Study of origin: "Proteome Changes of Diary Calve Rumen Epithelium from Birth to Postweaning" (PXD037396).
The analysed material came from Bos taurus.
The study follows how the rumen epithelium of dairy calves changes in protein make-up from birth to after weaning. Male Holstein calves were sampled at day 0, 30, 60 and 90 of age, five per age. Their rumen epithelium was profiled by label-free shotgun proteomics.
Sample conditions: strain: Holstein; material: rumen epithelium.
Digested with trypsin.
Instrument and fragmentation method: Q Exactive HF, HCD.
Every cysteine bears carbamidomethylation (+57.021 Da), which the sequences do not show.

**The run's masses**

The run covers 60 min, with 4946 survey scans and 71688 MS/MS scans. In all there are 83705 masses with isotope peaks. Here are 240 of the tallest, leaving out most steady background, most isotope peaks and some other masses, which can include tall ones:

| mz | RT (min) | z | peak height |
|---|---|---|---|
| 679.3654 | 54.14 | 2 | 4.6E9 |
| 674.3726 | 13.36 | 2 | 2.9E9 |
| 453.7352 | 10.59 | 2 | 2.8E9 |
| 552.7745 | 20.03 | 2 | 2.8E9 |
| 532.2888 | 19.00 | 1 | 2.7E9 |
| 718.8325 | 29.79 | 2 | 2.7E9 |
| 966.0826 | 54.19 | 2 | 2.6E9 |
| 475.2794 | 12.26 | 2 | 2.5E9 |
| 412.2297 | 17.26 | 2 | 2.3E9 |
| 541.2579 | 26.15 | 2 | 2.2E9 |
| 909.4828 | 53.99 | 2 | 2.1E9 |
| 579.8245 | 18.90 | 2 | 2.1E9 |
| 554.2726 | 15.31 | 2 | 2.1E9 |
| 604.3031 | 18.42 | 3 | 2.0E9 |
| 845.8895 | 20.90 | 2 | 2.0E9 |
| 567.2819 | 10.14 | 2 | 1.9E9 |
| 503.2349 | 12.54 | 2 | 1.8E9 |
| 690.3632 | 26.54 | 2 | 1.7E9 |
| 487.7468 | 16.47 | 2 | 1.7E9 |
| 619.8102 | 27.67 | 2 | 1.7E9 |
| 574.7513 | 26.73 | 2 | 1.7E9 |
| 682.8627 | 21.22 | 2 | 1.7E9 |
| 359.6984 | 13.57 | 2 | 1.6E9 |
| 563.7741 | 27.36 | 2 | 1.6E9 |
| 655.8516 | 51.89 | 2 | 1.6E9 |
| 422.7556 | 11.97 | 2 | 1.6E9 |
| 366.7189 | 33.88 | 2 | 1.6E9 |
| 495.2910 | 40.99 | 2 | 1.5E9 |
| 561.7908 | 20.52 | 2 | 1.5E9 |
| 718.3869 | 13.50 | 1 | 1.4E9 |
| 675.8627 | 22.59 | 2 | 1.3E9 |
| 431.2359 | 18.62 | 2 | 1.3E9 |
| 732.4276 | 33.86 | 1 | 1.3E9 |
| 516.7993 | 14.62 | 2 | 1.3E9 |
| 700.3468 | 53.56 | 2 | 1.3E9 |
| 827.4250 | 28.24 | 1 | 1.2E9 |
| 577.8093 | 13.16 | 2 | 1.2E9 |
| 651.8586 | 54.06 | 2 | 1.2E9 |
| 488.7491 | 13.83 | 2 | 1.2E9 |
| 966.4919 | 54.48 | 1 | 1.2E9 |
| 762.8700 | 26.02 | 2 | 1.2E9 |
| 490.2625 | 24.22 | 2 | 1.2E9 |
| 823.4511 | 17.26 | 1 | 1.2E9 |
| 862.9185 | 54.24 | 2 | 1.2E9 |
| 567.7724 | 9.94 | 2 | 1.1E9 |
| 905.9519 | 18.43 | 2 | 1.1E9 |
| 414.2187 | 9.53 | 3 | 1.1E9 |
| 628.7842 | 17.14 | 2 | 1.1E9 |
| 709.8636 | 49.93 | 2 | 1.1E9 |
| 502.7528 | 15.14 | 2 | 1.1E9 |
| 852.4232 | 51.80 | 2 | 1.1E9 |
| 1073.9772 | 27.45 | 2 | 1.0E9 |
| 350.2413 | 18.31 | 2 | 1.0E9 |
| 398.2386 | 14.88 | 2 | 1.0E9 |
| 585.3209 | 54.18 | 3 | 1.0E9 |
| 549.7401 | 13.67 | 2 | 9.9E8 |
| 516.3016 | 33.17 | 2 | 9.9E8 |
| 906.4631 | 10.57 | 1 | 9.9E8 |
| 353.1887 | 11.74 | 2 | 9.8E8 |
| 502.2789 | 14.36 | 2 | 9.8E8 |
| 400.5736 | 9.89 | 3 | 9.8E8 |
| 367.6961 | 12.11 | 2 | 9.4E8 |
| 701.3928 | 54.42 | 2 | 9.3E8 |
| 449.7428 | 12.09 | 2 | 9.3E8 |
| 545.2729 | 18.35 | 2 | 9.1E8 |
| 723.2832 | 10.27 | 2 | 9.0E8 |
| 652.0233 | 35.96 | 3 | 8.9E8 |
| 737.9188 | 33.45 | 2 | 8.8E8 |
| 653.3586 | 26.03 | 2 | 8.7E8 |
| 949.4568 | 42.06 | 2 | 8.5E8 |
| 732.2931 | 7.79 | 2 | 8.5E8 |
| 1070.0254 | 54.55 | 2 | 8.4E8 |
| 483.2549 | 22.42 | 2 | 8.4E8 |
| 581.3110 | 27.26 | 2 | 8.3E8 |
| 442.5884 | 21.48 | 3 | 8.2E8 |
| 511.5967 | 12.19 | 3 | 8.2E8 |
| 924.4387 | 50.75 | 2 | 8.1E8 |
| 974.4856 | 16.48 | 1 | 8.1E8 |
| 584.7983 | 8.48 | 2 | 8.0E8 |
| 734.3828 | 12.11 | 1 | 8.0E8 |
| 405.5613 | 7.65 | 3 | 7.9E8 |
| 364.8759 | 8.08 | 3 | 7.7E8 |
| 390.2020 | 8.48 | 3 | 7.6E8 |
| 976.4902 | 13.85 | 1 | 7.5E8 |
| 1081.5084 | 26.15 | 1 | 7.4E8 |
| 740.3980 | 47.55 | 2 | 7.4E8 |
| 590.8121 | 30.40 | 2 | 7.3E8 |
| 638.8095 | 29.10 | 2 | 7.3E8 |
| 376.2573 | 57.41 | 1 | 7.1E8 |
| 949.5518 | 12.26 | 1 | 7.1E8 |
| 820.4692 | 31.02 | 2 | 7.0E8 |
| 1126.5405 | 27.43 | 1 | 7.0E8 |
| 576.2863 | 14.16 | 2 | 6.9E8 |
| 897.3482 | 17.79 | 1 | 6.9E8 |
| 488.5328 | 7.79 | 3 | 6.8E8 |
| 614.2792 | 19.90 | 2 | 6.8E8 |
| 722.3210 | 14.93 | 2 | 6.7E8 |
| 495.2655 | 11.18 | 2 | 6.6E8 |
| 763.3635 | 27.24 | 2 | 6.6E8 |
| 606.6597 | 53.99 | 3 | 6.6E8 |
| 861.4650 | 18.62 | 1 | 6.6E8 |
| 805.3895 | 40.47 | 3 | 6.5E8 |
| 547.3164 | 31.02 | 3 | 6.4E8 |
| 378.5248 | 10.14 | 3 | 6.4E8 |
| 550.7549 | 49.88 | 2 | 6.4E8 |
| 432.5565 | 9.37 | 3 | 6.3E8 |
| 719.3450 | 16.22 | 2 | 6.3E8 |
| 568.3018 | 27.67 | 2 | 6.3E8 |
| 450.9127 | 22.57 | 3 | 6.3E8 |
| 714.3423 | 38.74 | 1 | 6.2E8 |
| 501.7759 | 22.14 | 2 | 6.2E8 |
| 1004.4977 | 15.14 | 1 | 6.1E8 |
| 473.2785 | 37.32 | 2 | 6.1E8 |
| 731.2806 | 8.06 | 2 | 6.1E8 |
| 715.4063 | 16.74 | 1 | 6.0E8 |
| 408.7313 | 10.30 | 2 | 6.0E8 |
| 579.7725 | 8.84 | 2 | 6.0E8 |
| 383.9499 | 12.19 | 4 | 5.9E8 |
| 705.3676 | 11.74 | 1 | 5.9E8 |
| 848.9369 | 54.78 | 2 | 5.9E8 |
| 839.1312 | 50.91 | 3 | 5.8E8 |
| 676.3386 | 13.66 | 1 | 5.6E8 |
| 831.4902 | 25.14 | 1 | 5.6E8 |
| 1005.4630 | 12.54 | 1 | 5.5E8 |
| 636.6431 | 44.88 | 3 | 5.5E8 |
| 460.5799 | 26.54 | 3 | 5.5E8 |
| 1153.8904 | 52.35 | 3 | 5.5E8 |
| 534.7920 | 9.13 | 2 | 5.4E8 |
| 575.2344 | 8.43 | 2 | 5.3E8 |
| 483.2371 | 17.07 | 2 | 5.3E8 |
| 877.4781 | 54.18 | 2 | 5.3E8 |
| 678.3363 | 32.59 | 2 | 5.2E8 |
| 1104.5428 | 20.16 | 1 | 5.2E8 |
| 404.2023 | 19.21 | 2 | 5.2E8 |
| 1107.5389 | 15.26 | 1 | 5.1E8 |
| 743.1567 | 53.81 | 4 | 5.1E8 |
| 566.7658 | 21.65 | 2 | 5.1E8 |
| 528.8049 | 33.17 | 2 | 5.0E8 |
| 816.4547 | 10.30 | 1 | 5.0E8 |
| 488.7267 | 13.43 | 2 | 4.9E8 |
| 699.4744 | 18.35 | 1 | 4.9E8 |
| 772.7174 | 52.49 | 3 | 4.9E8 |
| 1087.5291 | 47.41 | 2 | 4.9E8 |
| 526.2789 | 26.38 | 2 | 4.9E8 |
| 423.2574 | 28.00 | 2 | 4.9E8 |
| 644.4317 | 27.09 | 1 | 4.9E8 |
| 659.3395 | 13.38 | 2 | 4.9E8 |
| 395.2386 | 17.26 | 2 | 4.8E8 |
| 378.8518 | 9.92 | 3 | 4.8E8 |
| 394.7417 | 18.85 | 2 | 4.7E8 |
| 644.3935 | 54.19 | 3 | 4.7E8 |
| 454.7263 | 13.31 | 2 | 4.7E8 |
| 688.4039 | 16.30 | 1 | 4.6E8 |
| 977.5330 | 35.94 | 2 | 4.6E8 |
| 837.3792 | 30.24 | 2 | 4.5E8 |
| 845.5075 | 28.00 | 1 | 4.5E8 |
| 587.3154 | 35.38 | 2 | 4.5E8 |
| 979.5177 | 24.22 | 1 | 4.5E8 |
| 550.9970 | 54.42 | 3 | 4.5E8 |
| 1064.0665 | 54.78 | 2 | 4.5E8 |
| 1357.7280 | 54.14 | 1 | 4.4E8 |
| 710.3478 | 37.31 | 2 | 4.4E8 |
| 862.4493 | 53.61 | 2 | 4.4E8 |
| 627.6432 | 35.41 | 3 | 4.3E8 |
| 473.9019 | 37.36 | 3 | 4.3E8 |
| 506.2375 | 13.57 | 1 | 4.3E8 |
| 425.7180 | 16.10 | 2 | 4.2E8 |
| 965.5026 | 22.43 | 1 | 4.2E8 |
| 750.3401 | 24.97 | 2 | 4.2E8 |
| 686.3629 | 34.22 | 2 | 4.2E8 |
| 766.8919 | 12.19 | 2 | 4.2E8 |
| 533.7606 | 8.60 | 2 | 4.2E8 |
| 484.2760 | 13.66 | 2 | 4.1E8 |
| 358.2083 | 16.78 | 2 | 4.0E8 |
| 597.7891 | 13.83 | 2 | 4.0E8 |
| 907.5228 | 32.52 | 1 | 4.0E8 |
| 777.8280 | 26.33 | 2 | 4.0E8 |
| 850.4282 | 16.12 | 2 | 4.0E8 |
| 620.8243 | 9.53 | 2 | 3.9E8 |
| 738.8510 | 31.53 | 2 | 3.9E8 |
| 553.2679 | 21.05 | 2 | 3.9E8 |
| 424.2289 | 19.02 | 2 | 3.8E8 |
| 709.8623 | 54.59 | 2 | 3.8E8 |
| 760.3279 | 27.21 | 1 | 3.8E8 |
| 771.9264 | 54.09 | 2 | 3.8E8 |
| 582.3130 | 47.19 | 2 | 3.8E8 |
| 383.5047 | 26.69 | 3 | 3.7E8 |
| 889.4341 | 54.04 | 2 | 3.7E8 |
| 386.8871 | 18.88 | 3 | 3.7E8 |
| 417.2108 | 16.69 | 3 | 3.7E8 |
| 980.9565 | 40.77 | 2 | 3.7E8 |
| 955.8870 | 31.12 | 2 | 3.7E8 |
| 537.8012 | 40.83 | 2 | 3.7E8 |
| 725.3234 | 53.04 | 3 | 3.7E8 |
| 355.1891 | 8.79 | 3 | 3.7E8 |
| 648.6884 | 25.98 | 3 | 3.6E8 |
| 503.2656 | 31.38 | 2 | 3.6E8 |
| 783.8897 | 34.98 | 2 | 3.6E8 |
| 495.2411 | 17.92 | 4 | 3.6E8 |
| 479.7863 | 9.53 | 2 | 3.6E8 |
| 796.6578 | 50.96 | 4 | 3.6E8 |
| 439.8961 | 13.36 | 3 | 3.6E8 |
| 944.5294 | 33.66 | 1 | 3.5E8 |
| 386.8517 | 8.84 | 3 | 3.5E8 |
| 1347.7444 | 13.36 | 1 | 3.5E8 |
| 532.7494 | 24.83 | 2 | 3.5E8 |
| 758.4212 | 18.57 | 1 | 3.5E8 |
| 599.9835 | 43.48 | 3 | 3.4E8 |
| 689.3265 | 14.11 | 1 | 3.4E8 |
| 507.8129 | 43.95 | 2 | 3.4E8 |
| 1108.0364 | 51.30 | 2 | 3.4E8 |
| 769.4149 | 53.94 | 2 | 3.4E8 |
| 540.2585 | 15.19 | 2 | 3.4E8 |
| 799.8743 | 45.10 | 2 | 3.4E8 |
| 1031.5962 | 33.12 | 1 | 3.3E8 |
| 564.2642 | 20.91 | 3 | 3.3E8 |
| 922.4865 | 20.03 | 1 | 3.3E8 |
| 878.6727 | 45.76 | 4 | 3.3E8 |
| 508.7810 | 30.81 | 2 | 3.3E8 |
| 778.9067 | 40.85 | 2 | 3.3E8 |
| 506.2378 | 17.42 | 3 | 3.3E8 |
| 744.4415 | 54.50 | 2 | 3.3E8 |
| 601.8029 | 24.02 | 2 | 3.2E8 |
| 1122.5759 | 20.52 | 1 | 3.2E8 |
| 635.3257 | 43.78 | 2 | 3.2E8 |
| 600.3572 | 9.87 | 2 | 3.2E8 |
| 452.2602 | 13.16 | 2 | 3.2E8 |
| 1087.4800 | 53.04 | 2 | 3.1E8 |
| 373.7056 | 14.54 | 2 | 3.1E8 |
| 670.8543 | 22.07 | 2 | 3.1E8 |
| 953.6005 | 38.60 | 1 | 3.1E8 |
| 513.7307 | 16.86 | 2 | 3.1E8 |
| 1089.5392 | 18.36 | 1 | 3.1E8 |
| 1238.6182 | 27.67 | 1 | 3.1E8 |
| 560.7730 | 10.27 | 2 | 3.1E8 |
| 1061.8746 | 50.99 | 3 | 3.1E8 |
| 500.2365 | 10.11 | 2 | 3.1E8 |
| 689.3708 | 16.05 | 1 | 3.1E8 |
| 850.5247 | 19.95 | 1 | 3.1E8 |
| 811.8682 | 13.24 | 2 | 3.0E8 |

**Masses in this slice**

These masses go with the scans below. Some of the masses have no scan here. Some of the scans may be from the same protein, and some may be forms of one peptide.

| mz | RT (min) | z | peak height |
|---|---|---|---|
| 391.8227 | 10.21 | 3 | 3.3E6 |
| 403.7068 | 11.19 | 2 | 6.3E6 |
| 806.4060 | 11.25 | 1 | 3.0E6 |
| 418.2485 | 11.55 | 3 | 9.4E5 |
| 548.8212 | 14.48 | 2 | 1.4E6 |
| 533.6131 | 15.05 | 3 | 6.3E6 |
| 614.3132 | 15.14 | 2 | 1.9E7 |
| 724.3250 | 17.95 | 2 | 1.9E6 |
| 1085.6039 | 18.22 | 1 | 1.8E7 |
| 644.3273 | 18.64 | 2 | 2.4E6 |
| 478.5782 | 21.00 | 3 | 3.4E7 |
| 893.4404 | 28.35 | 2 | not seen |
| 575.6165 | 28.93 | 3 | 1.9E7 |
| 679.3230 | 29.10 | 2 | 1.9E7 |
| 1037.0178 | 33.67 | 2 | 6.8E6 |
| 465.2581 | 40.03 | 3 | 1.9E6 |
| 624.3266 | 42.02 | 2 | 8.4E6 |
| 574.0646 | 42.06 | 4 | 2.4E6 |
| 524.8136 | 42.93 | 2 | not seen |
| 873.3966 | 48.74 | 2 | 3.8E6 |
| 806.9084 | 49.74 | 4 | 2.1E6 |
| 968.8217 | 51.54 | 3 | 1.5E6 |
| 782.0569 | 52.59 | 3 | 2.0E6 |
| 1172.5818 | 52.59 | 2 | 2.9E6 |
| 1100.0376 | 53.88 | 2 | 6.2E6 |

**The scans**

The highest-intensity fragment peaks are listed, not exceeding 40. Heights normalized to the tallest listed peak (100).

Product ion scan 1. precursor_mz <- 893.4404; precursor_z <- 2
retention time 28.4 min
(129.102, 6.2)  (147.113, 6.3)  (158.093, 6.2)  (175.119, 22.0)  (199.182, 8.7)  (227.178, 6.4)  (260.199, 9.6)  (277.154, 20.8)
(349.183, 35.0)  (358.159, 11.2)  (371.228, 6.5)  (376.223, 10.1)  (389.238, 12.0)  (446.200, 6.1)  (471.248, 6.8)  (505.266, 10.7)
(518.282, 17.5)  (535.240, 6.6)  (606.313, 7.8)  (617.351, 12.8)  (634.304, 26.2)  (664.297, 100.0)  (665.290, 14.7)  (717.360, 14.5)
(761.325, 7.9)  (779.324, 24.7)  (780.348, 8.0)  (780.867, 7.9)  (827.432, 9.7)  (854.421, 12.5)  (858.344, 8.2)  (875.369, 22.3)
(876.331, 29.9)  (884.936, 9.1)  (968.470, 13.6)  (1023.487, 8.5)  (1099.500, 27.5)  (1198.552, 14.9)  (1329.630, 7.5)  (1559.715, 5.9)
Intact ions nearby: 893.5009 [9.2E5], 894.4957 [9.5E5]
Identified fragments: 175.119 -> y1 +R | 717.360 -> y8 | 854.421 -> y9 +H | 968.470 -> y10 +N | 1099.500 -> y11 +M | 1198.552 -> y12 +V | 1329.630 -> y13 +M | 1559.715 -> y15 +TE | 780.348 -> y15 2+ | 227.178 -> b2 +LL | 158.093 -> y1-NH3 | 634.304 -> b11-NH3 2+ | 199.182 -> a2 | 884.936 -> precursor-NH3 2+
Best candidate: LLTEMVMNHSQGGAAAR (confidence 99%)

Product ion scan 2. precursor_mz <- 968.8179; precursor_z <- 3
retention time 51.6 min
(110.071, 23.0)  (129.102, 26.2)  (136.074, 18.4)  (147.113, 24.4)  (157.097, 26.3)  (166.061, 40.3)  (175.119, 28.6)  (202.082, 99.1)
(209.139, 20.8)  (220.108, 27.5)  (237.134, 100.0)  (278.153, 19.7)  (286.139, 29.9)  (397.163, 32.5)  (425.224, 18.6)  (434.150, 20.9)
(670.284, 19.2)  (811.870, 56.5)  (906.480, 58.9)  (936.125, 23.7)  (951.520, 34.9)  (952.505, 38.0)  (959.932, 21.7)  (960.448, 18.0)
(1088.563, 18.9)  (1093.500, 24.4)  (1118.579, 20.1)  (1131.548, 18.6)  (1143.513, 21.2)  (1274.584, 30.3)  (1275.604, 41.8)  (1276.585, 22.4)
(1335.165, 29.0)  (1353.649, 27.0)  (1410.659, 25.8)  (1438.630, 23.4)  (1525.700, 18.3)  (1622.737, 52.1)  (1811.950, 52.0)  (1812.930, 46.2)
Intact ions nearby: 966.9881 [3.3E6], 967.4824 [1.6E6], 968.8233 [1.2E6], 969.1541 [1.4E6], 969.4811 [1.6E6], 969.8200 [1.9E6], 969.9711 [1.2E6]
Identified fragments: 147.113 -> y1 +K | 278.153 -> y2 +M | 425.224 -> y3 +F | 1811.950 -> y16 | 906.480 -> y16 2+ | 237.134 -> b2 +VH | 397.163 -> b3 +C | 670.284 -> b5 +CL | 1093.500 -> b8 +YFI | 129.102 -> y1-H2O | 209.139 -> a2 | 434.150 -> internal CCL | 110.071 -> immonium H | 136.074 -> immonium Y
Best candidate: VHCCLYFIPATGHSLRPLDIEFMK (confidence 90%)

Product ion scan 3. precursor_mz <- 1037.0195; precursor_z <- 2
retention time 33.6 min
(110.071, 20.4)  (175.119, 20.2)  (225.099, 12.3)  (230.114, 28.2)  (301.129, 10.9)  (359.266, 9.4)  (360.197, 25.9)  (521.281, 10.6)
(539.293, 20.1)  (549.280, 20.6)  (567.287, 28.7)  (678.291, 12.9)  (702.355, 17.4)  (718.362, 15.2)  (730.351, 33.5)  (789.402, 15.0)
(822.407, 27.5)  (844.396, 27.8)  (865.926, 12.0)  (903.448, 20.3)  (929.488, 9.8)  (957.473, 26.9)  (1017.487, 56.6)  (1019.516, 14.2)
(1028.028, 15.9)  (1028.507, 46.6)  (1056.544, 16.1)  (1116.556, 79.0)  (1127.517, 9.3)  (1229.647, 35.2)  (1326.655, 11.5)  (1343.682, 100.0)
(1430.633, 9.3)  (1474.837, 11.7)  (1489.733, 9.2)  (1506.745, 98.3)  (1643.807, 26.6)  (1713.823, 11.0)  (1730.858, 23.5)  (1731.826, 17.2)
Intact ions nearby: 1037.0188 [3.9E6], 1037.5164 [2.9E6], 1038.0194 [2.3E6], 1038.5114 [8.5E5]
Identified fragments: 175.119 -> y1 +R | 360.197 -> y3 +GQ | 718.362 -> y6 +NMI | 789.402 -> y7 +A | 903.448 -> y8 +N | 1017.487 -> y9 +N | 1116.556 -> y10 +V | 1229.647 -> y11 +I | 1343.682 -> y12 +N | 1506.745 -> y13 +Y | 1643.807 -> y14 +H | 822.407 -> y14 2+ | 865.926 -> y15 2+ +S | 230.114 -> b3 +GAT | 567.287 -> b6 +LSH | 730.351 -> b7 +Y | 844.396 -> b8 +N | 957.473 -> b9 +I | 1056.544 -> b10 +V | 1713.823 -> b16 | 1326.655 -> y12-NH3 | 1489.733 -> y13-NH3 | 549.280 -> b6-H2O | 539.293 -> a6 | 702.355 -> a7 | 929.488 -> a9 | 1028.507 -> precursor-NH3 2+ | 225.099 -> internal SH | 301.129 -> internal HY | 110.071 -> immonium H
Best candidate: GATLSHYNIVNNANMIGQR (confidence 99%)

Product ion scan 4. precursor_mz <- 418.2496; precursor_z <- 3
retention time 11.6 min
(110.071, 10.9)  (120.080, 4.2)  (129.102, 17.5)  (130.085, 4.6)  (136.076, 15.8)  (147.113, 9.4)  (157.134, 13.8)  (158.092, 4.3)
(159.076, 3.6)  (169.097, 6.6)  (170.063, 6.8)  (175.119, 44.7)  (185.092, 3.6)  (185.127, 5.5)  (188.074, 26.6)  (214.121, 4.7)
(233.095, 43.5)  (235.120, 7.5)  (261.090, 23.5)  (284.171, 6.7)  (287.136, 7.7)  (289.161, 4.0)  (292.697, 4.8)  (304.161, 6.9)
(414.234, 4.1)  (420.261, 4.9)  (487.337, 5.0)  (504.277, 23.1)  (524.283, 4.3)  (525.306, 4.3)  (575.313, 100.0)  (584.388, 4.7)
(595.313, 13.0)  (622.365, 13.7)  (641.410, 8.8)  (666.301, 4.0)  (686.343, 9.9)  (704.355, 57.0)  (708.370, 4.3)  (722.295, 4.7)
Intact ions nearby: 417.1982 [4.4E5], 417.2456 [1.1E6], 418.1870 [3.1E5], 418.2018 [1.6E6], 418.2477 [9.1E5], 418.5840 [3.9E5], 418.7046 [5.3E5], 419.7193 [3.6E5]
Identified fragments: 175.119 -> y1 +R | 487.337 -> y4 +ALK | 584.388 -> y5 +P | 292.697 -> y5 2+ | 641.410 -> y6 +G | 420.261 -> y8 2+ +PT | 414.234 -> b4 | 158.092 -> y1-NH3 | 595.313 -> b6-NH3
Best candidate: KLGDPTGPALKR (confidence 90%)

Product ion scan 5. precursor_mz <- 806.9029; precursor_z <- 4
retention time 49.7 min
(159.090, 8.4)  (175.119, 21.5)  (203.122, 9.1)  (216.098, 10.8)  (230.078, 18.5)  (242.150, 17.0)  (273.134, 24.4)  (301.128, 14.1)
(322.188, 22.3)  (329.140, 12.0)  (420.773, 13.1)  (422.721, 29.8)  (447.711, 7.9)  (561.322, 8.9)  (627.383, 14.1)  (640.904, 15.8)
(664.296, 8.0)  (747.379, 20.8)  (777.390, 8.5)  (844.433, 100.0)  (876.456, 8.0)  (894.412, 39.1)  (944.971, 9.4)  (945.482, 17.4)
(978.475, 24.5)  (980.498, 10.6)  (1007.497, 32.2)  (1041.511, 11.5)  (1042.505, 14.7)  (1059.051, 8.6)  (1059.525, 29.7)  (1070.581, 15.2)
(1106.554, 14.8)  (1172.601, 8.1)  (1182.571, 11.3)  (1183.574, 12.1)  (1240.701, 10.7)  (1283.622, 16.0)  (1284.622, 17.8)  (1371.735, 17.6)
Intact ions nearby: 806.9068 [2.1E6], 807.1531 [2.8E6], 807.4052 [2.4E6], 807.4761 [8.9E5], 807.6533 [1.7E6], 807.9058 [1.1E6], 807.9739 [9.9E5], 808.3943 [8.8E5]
Identified fragments: 175.119 -> y1 +R | 561.322 -> y4 +LCI | 747.379 -> y6 +GE | 844.433 -> y7 +P | 422.721 -> y7 2+ | 945.482 -> y8 +T | 1059.525 -> y9 +N | 1172.601 -> y10 +L | 1042.505 -> y28 3+ | 894.412 -> b8 | 447.711 -> b8 2+ | 1007.497 -> b9 +I | 1106.554 -> b10 +V | 1041.511 -> y9-H2O | 1284.622 -> y11-NH3 | 1182.571 -> b22-NH3 2+ | 203.122 -> a2 | 216.098 -> internal NT | 242.150 -> internal QI
Best candidate: VMPHTEAQIVNTETGTLTELNTPGELCIR (confidence 90%)

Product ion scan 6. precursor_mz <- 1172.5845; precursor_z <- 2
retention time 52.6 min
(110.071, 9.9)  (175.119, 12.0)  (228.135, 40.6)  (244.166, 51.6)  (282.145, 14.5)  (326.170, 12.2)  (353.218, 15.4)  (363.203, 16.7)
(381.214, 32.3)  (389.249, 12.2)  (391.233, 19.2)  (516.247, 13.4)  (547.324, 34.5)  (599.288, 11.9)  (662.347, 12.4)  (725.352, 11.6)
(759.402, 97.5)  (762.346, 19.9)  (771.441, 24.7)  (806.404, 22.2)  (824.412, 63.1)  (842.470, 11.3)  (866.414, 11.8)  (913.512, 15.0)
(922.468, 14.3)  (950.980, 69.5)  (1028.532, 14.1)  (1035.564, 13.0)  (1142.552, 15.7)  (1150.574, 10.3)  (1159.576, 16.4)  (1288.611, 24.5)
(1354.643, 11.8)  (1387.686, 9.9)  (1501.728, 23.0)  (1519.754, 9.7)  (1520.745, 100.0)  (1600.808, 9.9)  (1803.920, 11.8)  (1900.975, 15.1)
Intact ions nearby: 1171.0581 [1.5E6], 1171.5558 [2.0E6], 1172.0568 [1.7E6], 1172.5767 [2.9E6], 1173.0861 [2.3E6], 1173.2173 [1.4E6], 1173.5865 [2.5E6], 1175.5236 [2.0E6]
Identified fragments: 244.166 -> y2 +PK | 391.233 -> y3 +F | 547.324 -> y5 +GV | 662.347 -> y6 +N[Deamidated] | 759.402 -> y7 +P | 922.468 -> y8 +Y | 1035.564 -> y9 +L | 1150.574 -> y10 +D | 1520.745 -> y13 +PIC | 1803.920 -> y16 +PSV | 1900.975 -> y17 +P | 950.980 -> y17 2+ | 228.135 -> b2 +VQ | 725.352 -> b7 | 824.412 -> b8 +V | 806.404 -> b8-H2O | 282.145 -> internal PPS | 381.214 -> internal PPSV | 516.247 -> internal PN[Deamidated]GVF | 599.288 -> internal PICDL | 762.346 -> internal PICDLY
Best candidate: VQTDPPSVPICDLYPN[Deamidated]GVFPK (confidence 99%)

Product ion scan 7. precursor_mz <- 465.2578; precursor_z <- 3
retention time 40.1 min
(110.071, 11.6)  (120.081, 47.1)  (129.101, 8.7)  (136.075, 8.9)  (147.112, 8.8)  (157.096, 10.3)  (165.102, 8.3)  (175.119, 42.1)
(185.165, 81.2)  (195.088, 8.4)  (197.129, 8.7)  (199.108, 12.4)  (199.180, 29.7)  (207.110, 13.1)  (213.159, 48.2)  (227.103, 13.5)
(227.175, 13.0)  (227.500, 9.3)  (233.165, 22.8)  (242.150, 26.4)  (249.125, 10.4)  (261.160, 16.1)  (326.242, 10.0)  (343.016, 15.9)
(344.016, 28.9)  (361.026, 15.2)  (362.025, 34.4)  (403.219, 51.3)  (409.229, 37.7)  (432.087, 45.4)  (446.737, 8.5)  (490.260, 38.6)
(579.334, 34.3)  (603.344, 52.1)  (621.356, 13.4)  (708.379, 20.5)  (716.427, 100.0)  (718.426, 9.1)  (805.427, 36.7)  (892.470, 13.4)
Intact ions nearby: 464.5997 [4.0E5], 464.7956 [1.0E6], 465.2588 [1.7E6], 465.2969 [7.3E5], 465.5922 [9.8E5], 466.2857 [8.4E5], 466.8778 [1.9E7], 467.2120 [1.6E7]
Identified fragments: 175.119 -> y1 +R | 409.229 -> y3 +PH | 579.334 -> y5 +GL | 708.379 -> y6 +E | 805.427 -> y7 +P | 403.219 -> y7 2+ | 892.470 -> y8 +S | 446.737 -> y8 2+ | 242.150 -> b3 +GAL | 110.071 -> immonium H | 120.081 -> immonium F
Best candidate: GALIFSPEGLPHR (confidence 99%)

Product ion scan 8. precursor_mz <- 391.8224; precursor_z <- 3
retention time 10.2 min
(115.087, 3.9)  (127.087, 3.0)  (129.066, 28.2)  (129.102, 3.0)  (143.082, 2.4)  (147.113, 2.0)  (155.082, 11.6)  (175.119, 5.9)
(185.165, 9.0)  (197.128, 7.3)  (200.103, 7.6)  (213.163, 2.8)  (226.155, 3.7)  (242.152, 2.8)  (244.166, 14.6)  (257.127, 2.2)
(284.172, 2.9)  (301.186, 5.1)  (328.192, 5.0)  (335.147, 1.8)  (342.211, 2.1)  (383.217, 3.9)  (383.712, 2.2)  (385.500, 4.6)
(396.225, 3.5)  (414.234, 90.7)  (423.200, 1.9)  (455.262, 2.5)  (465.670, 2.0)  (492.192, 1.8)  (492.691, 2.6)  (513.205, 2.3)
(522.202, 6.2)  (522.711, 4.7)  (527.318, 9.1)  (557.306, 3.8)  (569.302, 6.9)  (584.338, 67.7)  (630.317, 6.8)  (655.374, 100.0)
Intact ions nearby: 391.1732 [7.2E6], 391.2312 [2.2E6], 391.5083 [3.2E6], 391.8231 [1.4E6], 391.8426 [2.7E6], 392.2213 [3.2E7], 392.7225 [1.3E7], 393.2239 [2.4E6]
Identified fragments: -
Best candidate: no confident match

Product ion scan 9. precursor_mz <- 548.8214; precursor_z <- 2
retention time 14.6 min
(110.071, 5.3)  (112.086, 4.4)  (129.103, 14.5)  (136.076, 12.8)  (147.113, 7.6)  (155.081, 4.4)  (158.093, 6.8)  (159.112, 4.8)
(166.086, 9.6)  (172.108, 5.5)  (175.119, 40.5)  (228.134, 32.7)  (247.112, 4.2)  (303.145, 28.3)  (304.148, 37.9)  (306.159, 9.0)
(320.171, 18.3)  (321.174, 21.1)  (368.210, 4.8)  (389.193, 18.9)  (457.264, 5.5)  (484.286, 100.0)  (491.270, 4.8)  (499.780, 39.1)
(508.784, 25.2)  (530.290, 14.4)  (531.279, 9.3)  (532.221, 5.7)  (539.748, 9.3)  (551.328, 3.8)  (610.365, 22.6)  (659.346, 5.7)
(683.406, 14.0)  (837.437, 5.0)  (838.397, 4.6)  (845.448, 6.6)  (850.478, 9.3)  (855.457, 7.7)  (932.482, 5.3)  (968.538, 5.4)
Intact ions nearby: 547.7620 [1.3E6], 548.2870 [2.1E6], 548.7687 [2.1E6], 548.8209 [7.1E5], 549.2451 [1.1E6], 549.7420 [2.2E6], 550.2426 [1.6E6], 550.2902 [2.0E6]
Identified fragments: 147.113 -> y1 +K | 683.406 -> y7 | 855.457 -> y9 +GD | 968.538 -> y10 +L | 837.437 -> b9 | 129.103 -> y1-H2O
Best candidate: KLGDPTGPALK (confidence 90%)

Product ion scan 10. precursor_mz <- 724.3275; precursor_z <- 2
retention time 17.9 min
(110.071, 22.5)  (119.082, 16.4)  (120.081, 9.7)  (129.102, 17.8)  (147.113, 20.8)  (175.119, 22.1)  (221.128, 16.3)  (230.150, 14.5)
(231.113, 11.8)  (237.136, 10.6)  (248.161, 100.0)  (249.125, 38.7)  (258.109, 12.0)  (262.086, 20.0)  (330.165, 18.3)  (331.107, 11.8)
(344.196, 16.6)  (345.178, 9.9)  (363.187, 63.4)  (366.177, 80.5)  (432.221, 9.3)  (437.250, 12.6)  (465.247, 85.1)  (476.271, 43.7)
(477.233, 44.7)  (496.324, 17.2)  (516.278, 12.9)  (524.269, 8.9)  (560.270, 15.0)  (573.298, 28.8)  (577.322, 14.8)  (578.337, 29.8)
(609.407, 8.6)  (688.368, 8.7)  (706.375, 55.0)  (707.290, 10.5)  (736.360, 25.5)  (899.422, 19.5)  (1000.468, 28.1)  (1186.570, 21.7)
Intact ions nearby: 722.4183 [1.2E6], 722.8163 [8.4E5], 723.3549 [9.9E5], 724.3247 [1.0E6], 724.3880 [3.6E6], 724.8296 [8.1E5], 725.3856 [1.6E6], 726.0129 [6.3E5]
Identified fragments: 147.113 -> y1 +K | 516.278 -> y5 | 573.298 -> y6 +G | 736.360 -> y7 +Y | 899.422 -> y8 +Y | 1000.468 -> y9 +T | 1186.570 -> y11 +SV | 262.086 -> b2 +TC | 129.102 -> y1-H2O | 331.107 -> b3-H2O
Best candidate: TCSVTYYGPSGQK (confidence 99%)

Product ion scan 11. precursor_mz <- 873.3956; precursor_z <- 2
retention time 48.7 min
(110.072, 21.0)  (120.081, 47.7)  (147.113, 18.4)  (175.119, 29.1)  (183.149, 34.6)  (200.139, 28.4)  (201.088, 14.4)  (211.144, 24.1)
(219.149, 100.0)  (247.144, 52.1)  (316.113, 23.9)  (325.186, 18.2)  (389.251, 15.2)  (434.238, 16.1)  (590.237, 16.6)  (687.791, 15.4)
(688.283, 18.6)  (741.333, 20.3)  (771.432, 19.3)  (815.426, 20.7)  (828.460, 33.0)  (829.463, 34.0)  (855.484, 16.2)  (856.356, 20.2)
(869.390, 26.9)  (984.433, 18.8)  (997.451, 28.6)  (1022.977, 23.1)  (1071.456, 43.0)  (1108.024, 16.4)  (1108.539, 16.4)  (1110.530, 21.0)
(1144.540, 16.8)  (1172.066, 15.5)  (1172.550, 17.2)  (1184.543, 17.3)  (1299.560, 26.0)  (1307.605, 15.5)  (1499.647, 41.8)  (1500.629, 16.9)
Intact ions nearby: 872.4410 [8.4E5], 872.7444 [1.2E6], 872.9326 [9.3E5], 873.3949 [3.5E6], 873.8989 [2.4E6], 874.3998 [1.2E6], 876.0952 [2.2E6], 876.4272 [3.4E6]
Identified fragments: 147.113 -> y1 +K | 434.238 -> y3 +WT | 741.333 -> y5 +CF | 856.356 -> y6 +D | 984.433 -> y7 +Q | 1071.456 -> y8 +S | 1184.543 -> y9 +L | 1299.560 -> y10 +D | 1499.647 -> y12 +AE | 247.144 -> b2 +FV | 219.149 -> a2 | 201.088 -> internal AE | 316.113 -> internal AED | 120.081 -> immonium F
Best candidate: FVAEDLSQDCFWTK (confidence 99%)

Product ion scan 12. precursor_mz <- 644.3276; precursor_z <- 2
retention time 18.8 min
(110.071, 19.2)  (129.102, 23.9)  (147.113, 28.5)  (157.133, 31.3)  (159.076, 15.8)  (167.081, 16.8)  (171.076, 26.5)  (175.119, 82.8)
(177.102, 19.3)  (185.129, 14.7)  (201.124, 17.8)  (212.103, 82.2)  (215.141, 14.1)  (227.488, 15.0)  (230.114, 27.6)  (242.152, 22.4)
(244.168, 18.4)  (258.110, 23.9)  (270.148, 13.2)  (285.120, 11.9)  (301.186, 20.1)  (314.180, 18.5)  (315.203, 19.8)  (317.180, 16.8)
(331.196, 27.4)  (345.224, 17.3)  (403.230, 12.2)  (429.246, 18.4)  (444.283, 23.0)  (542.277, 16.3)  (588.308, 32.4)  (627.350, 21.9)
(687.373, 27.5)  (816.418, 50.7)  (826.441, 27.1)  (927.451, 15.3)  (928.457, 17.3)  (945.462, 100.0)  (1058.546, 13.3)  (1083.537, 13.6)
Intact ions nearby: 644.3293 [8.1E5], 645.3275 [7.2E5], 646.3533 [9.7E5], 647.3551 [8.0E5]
Identified fragments: 147.113 -> y1 +K | 588.308 -> y5 | 687.373 -> y6 +V | 816.418 -> y7 +E | 945.462 -> y8 +E | 1058.546 -> y9 +I | 159.076 -> b2 +AS | 230.114 -> b3 +A | 129.102 -> y1-H2O | 927.451 -> y8-H2O | 212.103 -> b3-H2O | 928.457 -> y8-H2O 13C
Best candidate: ASAIEEVNNNVK (confidence 99%)

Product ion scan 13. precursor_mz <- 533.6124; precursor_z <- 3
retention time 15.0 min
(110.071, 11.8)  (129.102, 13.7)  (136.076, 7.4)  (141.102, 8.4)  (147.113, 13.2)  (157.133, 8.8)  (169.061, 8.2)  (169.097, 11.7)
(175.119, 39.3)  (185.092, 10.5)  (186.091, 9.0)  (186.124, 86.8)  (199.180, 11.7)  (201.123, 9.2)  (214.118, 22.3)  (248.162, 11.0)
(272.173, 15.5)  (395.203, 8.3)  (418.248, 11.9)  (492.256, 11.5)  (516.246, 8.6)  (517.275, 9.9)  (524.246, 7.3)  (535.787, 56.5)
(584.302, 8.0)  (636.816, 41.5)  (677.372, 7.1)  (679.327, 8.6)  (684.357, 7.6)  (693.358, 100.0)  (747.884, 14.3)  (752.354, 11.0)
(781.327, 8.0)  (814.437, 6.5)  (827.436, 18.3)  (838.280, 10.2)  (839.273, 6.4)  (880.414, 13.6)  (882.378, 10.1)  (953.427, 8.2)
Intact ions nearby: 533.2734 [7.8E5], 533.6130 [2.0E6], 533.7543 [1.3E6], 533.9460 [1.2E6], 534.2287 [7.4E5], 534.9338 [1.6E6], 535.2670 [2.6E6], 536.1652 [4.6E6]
Identified fragments: 175.119 -> y1 +R | 272.173 -> y2 +P | 677.372 -> y7 | 814.437 -> y8 +H | 110.071 -> immonium H
Best candidate: LQGAVCGVHGGPPPPR (confidence 70%) / something unlisted (confidence 30%)

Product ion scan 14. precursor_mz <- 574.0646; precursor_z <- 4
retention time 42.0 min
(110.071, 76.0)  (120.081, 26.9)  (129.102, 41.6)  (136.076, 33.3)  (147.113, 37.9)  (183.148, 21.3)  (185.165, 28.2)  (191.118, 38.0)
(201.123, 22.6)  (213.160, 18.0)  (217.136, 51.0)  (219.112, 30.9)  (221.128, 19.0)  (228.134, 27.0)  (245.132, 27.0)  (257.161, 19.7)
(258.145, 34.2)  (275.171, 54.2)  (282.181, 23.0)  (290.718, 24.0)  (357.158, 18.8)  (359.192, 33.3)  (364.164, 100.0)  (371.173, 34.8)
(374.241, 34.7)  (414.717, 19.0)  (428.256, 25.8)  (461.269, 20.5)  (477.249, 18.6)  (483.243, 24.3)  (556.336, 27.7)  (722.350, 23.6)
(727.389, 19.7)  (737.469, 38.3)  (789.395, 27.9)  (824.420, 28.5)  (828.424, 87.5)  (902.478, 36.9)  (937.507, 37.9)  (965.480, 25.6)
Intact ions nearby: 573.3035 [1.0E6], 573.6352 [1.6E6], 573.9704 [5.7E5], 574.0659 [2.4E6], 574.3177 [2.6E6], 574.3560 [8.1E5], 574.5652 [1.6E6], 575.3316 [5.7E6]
Identified fragments: 147.113 -> y1 +K | 359.192 -> y3 +PD | 828.424 -> y7 | 414.717 -> y7 2+ | 965.480 -> y8 +H | 483.243 -> y8 2+ | 722.350 -> y12 2+ | 727.389 -> y18 3+ | 737.469 -> b6 | 129.102 -> y1-H2O | 902.478 -> b15-H2O 2+ | 357.158 -> internal PVC | 371.173 -> internal CLP | 110.071 -> immonium H | 136.076 -> immonium Y
Best candidate: LKRPIELSDYIHPVCLPDK (confidence 90%)

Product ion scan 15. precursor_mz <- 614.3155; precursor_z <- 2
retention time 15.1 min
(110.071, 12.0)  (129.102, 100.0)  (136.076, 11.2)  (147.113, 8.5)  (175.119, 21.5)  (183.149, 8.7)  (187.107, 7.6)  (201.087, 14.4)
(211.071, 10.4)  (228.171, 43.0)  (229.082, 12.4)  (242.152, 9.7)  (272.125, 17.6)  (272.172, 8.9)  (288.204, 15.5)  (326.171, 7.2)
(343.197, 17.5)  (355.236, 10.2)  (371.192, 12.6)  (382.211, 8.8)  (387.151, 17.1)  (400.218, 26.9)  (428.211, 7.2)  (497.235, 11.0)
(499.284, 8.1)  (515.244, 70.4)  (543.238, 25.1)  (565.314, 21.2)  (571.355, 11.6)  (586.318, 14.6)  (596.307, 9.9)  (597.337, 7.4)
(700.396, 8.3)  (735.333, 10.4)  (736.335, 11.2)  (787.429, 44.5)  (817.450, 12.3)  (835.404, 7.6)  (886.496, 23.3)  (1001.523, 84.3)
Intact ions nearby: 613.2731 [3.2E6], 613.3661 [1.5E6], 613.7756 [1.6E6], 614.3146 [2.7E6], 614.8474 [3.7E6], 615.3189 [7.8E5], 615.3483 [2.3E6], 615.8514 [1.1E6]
Identified fragments: 175.119 -> y1 +R | 382.211 -> b4 | 371.192 -> y7-H2O 2+
Best candidate: VANPSLTPASDR (confidence 30%) / KDAGLSVGGMHR (confidence 15%) / something unlisted (confidence 55%)
Likely also present: VKDVSEVVTPR (2+, m/z 614.85): 228.171 -> b2 | 272.172 -> y2 | 343.197 -> b3 | 571.355 -> y5 | 700.396 -> y6 | 787.429 -> y7 | 886.496 -> y8 | 1001.523 -> y9

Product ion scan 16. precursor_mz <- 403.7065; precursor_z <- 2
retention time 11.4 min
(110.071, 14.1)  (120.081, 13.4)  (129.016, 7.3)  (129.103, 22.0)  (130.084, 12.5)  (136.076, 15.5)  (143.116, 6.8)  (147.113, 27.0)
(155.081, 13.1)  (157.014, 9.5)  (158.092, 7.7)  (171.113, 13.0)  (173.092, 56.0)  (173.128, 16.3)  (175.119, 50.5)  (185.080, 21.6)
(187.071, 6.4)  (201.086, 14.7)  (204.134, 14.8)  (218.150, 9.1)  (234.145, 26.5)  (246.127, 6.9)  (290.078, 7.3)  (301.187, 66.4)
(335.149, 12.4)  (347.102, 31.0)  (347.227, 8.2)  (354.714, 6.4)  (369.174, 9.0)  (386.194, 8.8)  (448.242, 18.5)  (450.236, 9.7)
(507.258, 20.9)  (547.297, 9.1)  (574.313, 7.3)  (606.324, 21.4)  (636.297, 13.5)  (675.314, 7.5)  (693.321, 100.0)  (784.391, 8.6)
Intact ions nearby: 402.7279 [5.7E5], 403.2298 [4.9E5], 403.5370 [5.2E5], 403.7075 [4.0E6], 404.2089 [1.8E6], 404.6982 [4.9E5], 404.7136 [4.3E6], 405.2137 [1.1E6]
Identified fragments: 147.113 -> y1 +K | 234.145 -> y2 +S | 347.227 -> y3 +I | 507.258 -> y4 +C | 636.297 -> y5 +E | 693.321 -> y6 +G | 171.113 -> b2 +LG | 129.103 -> y1-H2O | 130.084 -> y1-NH3 | 675.314 -> y6-H2O | 143.116 -> a2 | 347.102 -> internal GEC
Best candidate: LGECISK (confidence 99%)

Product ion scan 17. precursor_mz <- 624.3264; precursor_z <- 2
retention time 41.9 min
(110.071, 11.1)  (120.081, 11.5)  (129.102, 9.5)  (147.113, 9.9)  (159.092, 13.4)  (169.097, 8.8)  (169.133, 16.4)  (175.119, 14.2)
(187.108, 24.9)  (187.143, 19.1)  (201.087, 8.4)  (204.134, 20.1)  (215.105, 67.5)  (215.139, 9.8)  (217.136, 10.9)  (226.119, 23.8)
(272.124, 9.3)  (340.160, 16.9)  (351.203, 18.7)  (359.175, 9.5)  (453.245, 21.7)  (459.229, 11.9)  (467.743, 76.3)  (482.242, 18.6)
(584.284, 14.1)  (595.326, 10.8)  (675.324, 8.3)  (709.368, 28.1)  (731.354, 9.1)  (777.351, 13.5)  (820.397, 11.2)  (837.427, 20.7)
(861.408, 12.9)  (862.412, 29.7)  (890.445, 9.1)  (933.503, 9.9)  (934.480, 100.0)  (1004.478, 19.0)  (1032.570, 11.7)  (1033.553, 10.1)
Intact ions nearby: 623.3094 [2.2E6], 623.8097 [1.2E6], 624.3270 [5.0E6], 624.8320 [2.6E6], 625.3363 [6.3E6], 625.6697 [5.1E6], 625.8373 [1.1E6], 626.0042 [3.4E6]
Identified fragments: 147.113 -> y1 +K | 204.134 -> y2 +G | 351.203 -> y3 +F | 482.242 -> y4 +M | 595.326 -> y5 +L | 709.368 -> y6 +N | 837.427 -> y7 +Q | 934.480 -> y8 +P | 467.743 -> y8 2+ | 1033.553 -> y9 +V | 215.105 -> b2 +VD | 129.102 -> y1-H2O | 820.397 -> y7-NH3 | 459.229 -> y8-NH3 2+ | 187.108 -> a2 | 226.119 -> internal PQ | 340.160 -> internal PQN | 359.175 -> internal NLM | 453.245 -> internal PQNL | 584.284 -> internal PQNLM | 731.354 -> internal PQNLMF | 120.081 -> immonium F
Best candidate: VDVPQNLMFGK (confidence 99%)

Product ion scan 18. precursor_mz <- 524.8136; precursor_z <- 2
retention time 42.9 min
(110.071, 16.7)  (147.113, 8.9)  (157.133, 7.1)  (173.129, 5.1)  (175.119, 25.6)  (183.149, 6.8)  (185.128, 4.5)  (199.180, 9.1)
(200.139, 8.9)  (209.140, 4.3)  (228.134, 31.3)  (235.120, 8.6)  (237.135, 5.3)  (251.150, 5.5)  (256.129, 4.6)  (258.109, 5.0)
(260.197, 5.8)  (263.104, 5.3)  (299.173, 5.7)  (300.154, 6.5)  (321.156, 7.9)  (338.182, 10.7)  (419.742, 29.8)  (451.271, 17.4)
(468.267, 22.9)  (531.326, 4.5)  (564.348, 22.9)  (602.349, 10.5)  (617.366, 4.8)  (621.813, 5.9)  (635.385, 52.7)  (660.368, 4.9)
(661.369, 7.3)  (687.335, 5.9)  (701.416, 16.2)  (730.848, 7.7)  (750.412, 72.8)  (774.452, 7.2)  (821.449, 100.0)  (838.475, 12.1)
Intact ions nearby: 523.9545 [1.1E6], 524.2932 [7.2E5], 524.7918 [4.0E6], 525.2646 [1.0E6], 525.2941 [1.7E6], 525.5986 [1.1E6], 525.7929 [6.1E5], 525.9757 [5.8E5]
Identified fragments: 147.113 -> y1 +K | 260.197 -> y2 +L | 660.368 -> y6 | 661.369 -> b6
Best candidate: KFISANQLK (confidence 65%) / LAGYLEKVR (confidence 15%) / something unlisted (confidence 20%)
Likely also present: GGIADALLYR (2+, m/z 524.79): 175.119 -> y1 | 228.134 -> b3 | 299.173 -> b4 | 338.182 -> y2 | 564.348 -> y4 | 635.385 -> y5 | 750.412 -> y6 | 821.449 -> y7

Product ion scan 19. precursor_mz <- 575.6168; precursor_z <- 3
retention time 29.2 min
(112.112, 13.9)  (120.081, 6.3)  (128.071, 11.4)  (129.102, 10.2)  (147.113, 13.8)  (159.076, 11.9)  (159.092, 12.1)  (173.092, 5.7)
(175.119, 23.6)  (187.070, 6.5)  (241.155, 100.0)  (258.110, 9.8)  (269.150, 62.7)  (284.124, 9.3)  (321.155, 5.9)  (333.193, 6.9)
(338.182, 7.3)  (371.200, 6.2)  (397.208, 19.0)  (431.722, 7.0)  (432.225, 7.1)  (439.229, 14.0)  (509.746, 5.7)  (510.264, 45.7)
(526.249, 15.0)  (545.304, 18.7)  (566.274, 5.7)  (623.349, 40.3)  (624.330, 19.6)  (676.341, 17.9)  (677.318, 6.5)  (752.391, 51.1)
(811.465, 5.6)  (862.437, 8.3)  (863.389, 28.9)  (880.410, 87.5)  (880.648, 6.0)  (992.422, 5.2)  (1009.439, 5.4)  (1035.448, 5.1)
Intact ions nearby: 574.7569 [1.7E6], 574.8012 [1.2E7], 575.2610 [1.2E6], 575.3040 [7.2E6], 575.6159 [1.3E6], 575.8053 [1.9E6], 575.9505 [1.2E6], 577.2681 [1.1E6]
Identified fragments: -
Best candidate: not identified

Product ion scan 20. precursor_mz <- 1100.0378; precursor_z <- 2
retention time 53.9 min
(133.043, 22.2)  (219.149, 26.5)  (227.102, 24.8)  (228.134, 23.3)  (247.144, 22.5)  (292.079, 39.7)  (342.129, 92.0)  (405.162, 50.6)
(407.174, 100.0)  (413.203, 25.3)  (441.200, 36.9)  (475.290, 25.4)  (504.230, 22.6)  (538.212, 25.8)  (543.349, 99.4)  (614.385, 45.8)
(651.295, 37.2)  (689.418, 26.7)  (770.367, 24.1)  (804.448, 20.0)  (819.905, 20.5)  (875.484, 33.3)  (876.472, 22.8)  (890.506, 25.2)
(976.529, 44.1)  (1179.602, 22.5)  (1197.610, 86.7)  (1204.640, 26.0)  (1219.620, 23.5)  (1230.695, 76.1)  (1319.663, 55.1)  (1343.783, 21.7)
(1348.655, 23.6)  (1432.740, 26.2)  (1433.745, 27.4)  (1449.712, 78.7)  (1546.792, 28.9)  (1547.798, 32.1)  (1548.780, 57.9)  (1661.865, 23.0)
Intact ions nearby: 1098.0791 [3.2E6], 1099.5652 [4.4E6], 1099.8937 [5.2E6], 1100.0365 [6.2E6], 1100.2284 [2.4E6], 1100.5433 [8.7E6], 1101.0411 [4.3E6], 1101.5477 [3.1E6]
Identified fragments: 543.349 -> y5 | 614.385 -> y6 +A | 890.506 -> y8 +FE | 1219.620 -> y11 +DDV | 1348.655 -> y12 +E | 1449.712 -> y13 +T | 1548.780 -> y14 +V | 1661.865 -> y15 +L | 247.144 -> b2 +FV | 407.174 -> b3 +C | 538.212 -> b4 +M | 651.295 -> b5 +L | 219.149 -> a2 | 405.162 -> internal CML | 504.230 -> internal VCML | 133.043 -> immonium C(cam)
Best candidate: FVCMLVTEDDVFEAPTVVK (confidence 99%)
Likely also present: KKEPVGNDESIPEDVLNLDDLTADTLTNLK (3+, m/z 1099.56): 475.290 -> y4 | 689.418 -> y6 | 804.448 -> y7 | 875.484 -> y8 | 976.529 -> y9 | 1197.610 -> b11 | 1204.640 -> y11 | 1319.663 -> y12 | 1546.792 -> y14

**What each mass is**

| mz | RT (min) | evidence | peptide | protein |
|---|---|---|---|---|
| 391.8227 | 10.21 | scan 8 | unassigned | - |
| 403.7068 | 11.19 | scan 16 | LGECISK | ALCAM |
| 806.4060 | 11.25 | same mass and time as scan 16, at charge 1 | LGECISK | ALCAM |
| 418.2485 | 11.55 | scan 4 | KLGDPTGPALKR | SEPTIN9 |
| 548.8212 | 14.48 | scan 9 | KLGDPTGPALK | SEPTIN9 |
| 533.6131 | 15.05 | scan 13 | LQGAVCGVHGGPPPPR (uncertain) | MRC2, if the peptide is right |
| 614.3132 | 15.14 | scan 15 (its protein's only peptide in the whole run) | VANPSLTPASDR (only a guess) | ZHX2, if the peptide is right (rests on one peptide) |
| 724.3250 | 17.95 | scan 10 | TCSVTYYGPSGQK | ALCAM |
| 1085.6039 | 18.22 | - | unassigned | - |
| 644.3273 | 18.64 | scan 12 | ASAIEEVNNNVK | GGA1 |
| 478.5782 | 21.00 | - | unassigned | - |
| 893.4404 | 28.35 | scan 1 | LLTEMVMNHSQGGAAAR | GGA1 |
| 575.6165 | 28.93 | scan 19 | unassigned | - |
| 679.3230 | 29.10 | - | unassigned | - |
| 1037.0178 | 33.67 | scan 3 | GATLSHYNIVNNANMIGQR | ACSF2 |
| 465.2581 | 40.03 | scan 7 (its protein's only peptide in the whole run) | GALIFSPEGLPHR | Acyl-CoA dehydrogenase family member 10 (A0AAA9TJ26) (rests on one peptide) |
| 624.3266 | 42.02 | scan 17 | VDVPQNLMFGK | ALCAM |
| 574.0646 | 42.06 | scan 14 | LKRPIELSDYIHPVCLPDK | F2 |
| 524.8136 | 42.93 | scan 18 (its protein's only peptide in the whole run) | KFISANQLK (uncertain) | PRDM5, if the peptide is right (rests on one peptide) |
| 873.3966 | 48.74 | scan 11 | FVAEDLSQDCFWTK | DIAPH1 |
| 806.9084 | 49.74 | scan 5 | VMPHTEAQIVNTETGTLTELNTPGELCIR | ACSF2 |
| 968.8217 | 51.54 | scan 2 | VHCCLYFIPATGHSLRPLDIEFMK | SEPTIN9 |
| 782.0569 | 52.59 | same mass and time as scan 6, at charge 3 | VQTDPPSVPICDLYPN[Deamidated]GVFPK | METAP2 |
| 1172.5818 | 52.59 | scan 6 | VQTDPPSVPICDLYPN[Deamidated]GVFPK | METAP2 |
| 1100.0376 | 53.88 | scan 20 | FVCMLVTEDDVFEAPTVVK | ALCAM |

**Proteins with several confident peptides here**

- Scans 1 and 12: 2 peptides of Golgi associated, gamma adaptin ear containing, ARF binding protein 1 (GGA1, F6RN30). These scans cover residues 215-243 of its 668 residues.
- Scans 2, 4 and 9: 3 peptides of Septin 9 (SEPTIN9, A0A3Q1MB56). These scans cover residues 18-29 and 407-430 of its 585 residues.
- Scans 3 and 5: 2 peptides of Medium-chain acyl-CoA ligase ACSF2, mitochondrial (ACSF2, Q17QJ1). These scans cover residues 272-290 and 436-464 of its 615 residues.
- Scans 10, 16, 17 and 20: 4 peptides of CD166 antigen (ALCAM, Q9BH13). These scans cover residues 45-55, 111-129, 154-160 and 219-231 of its 583 residues.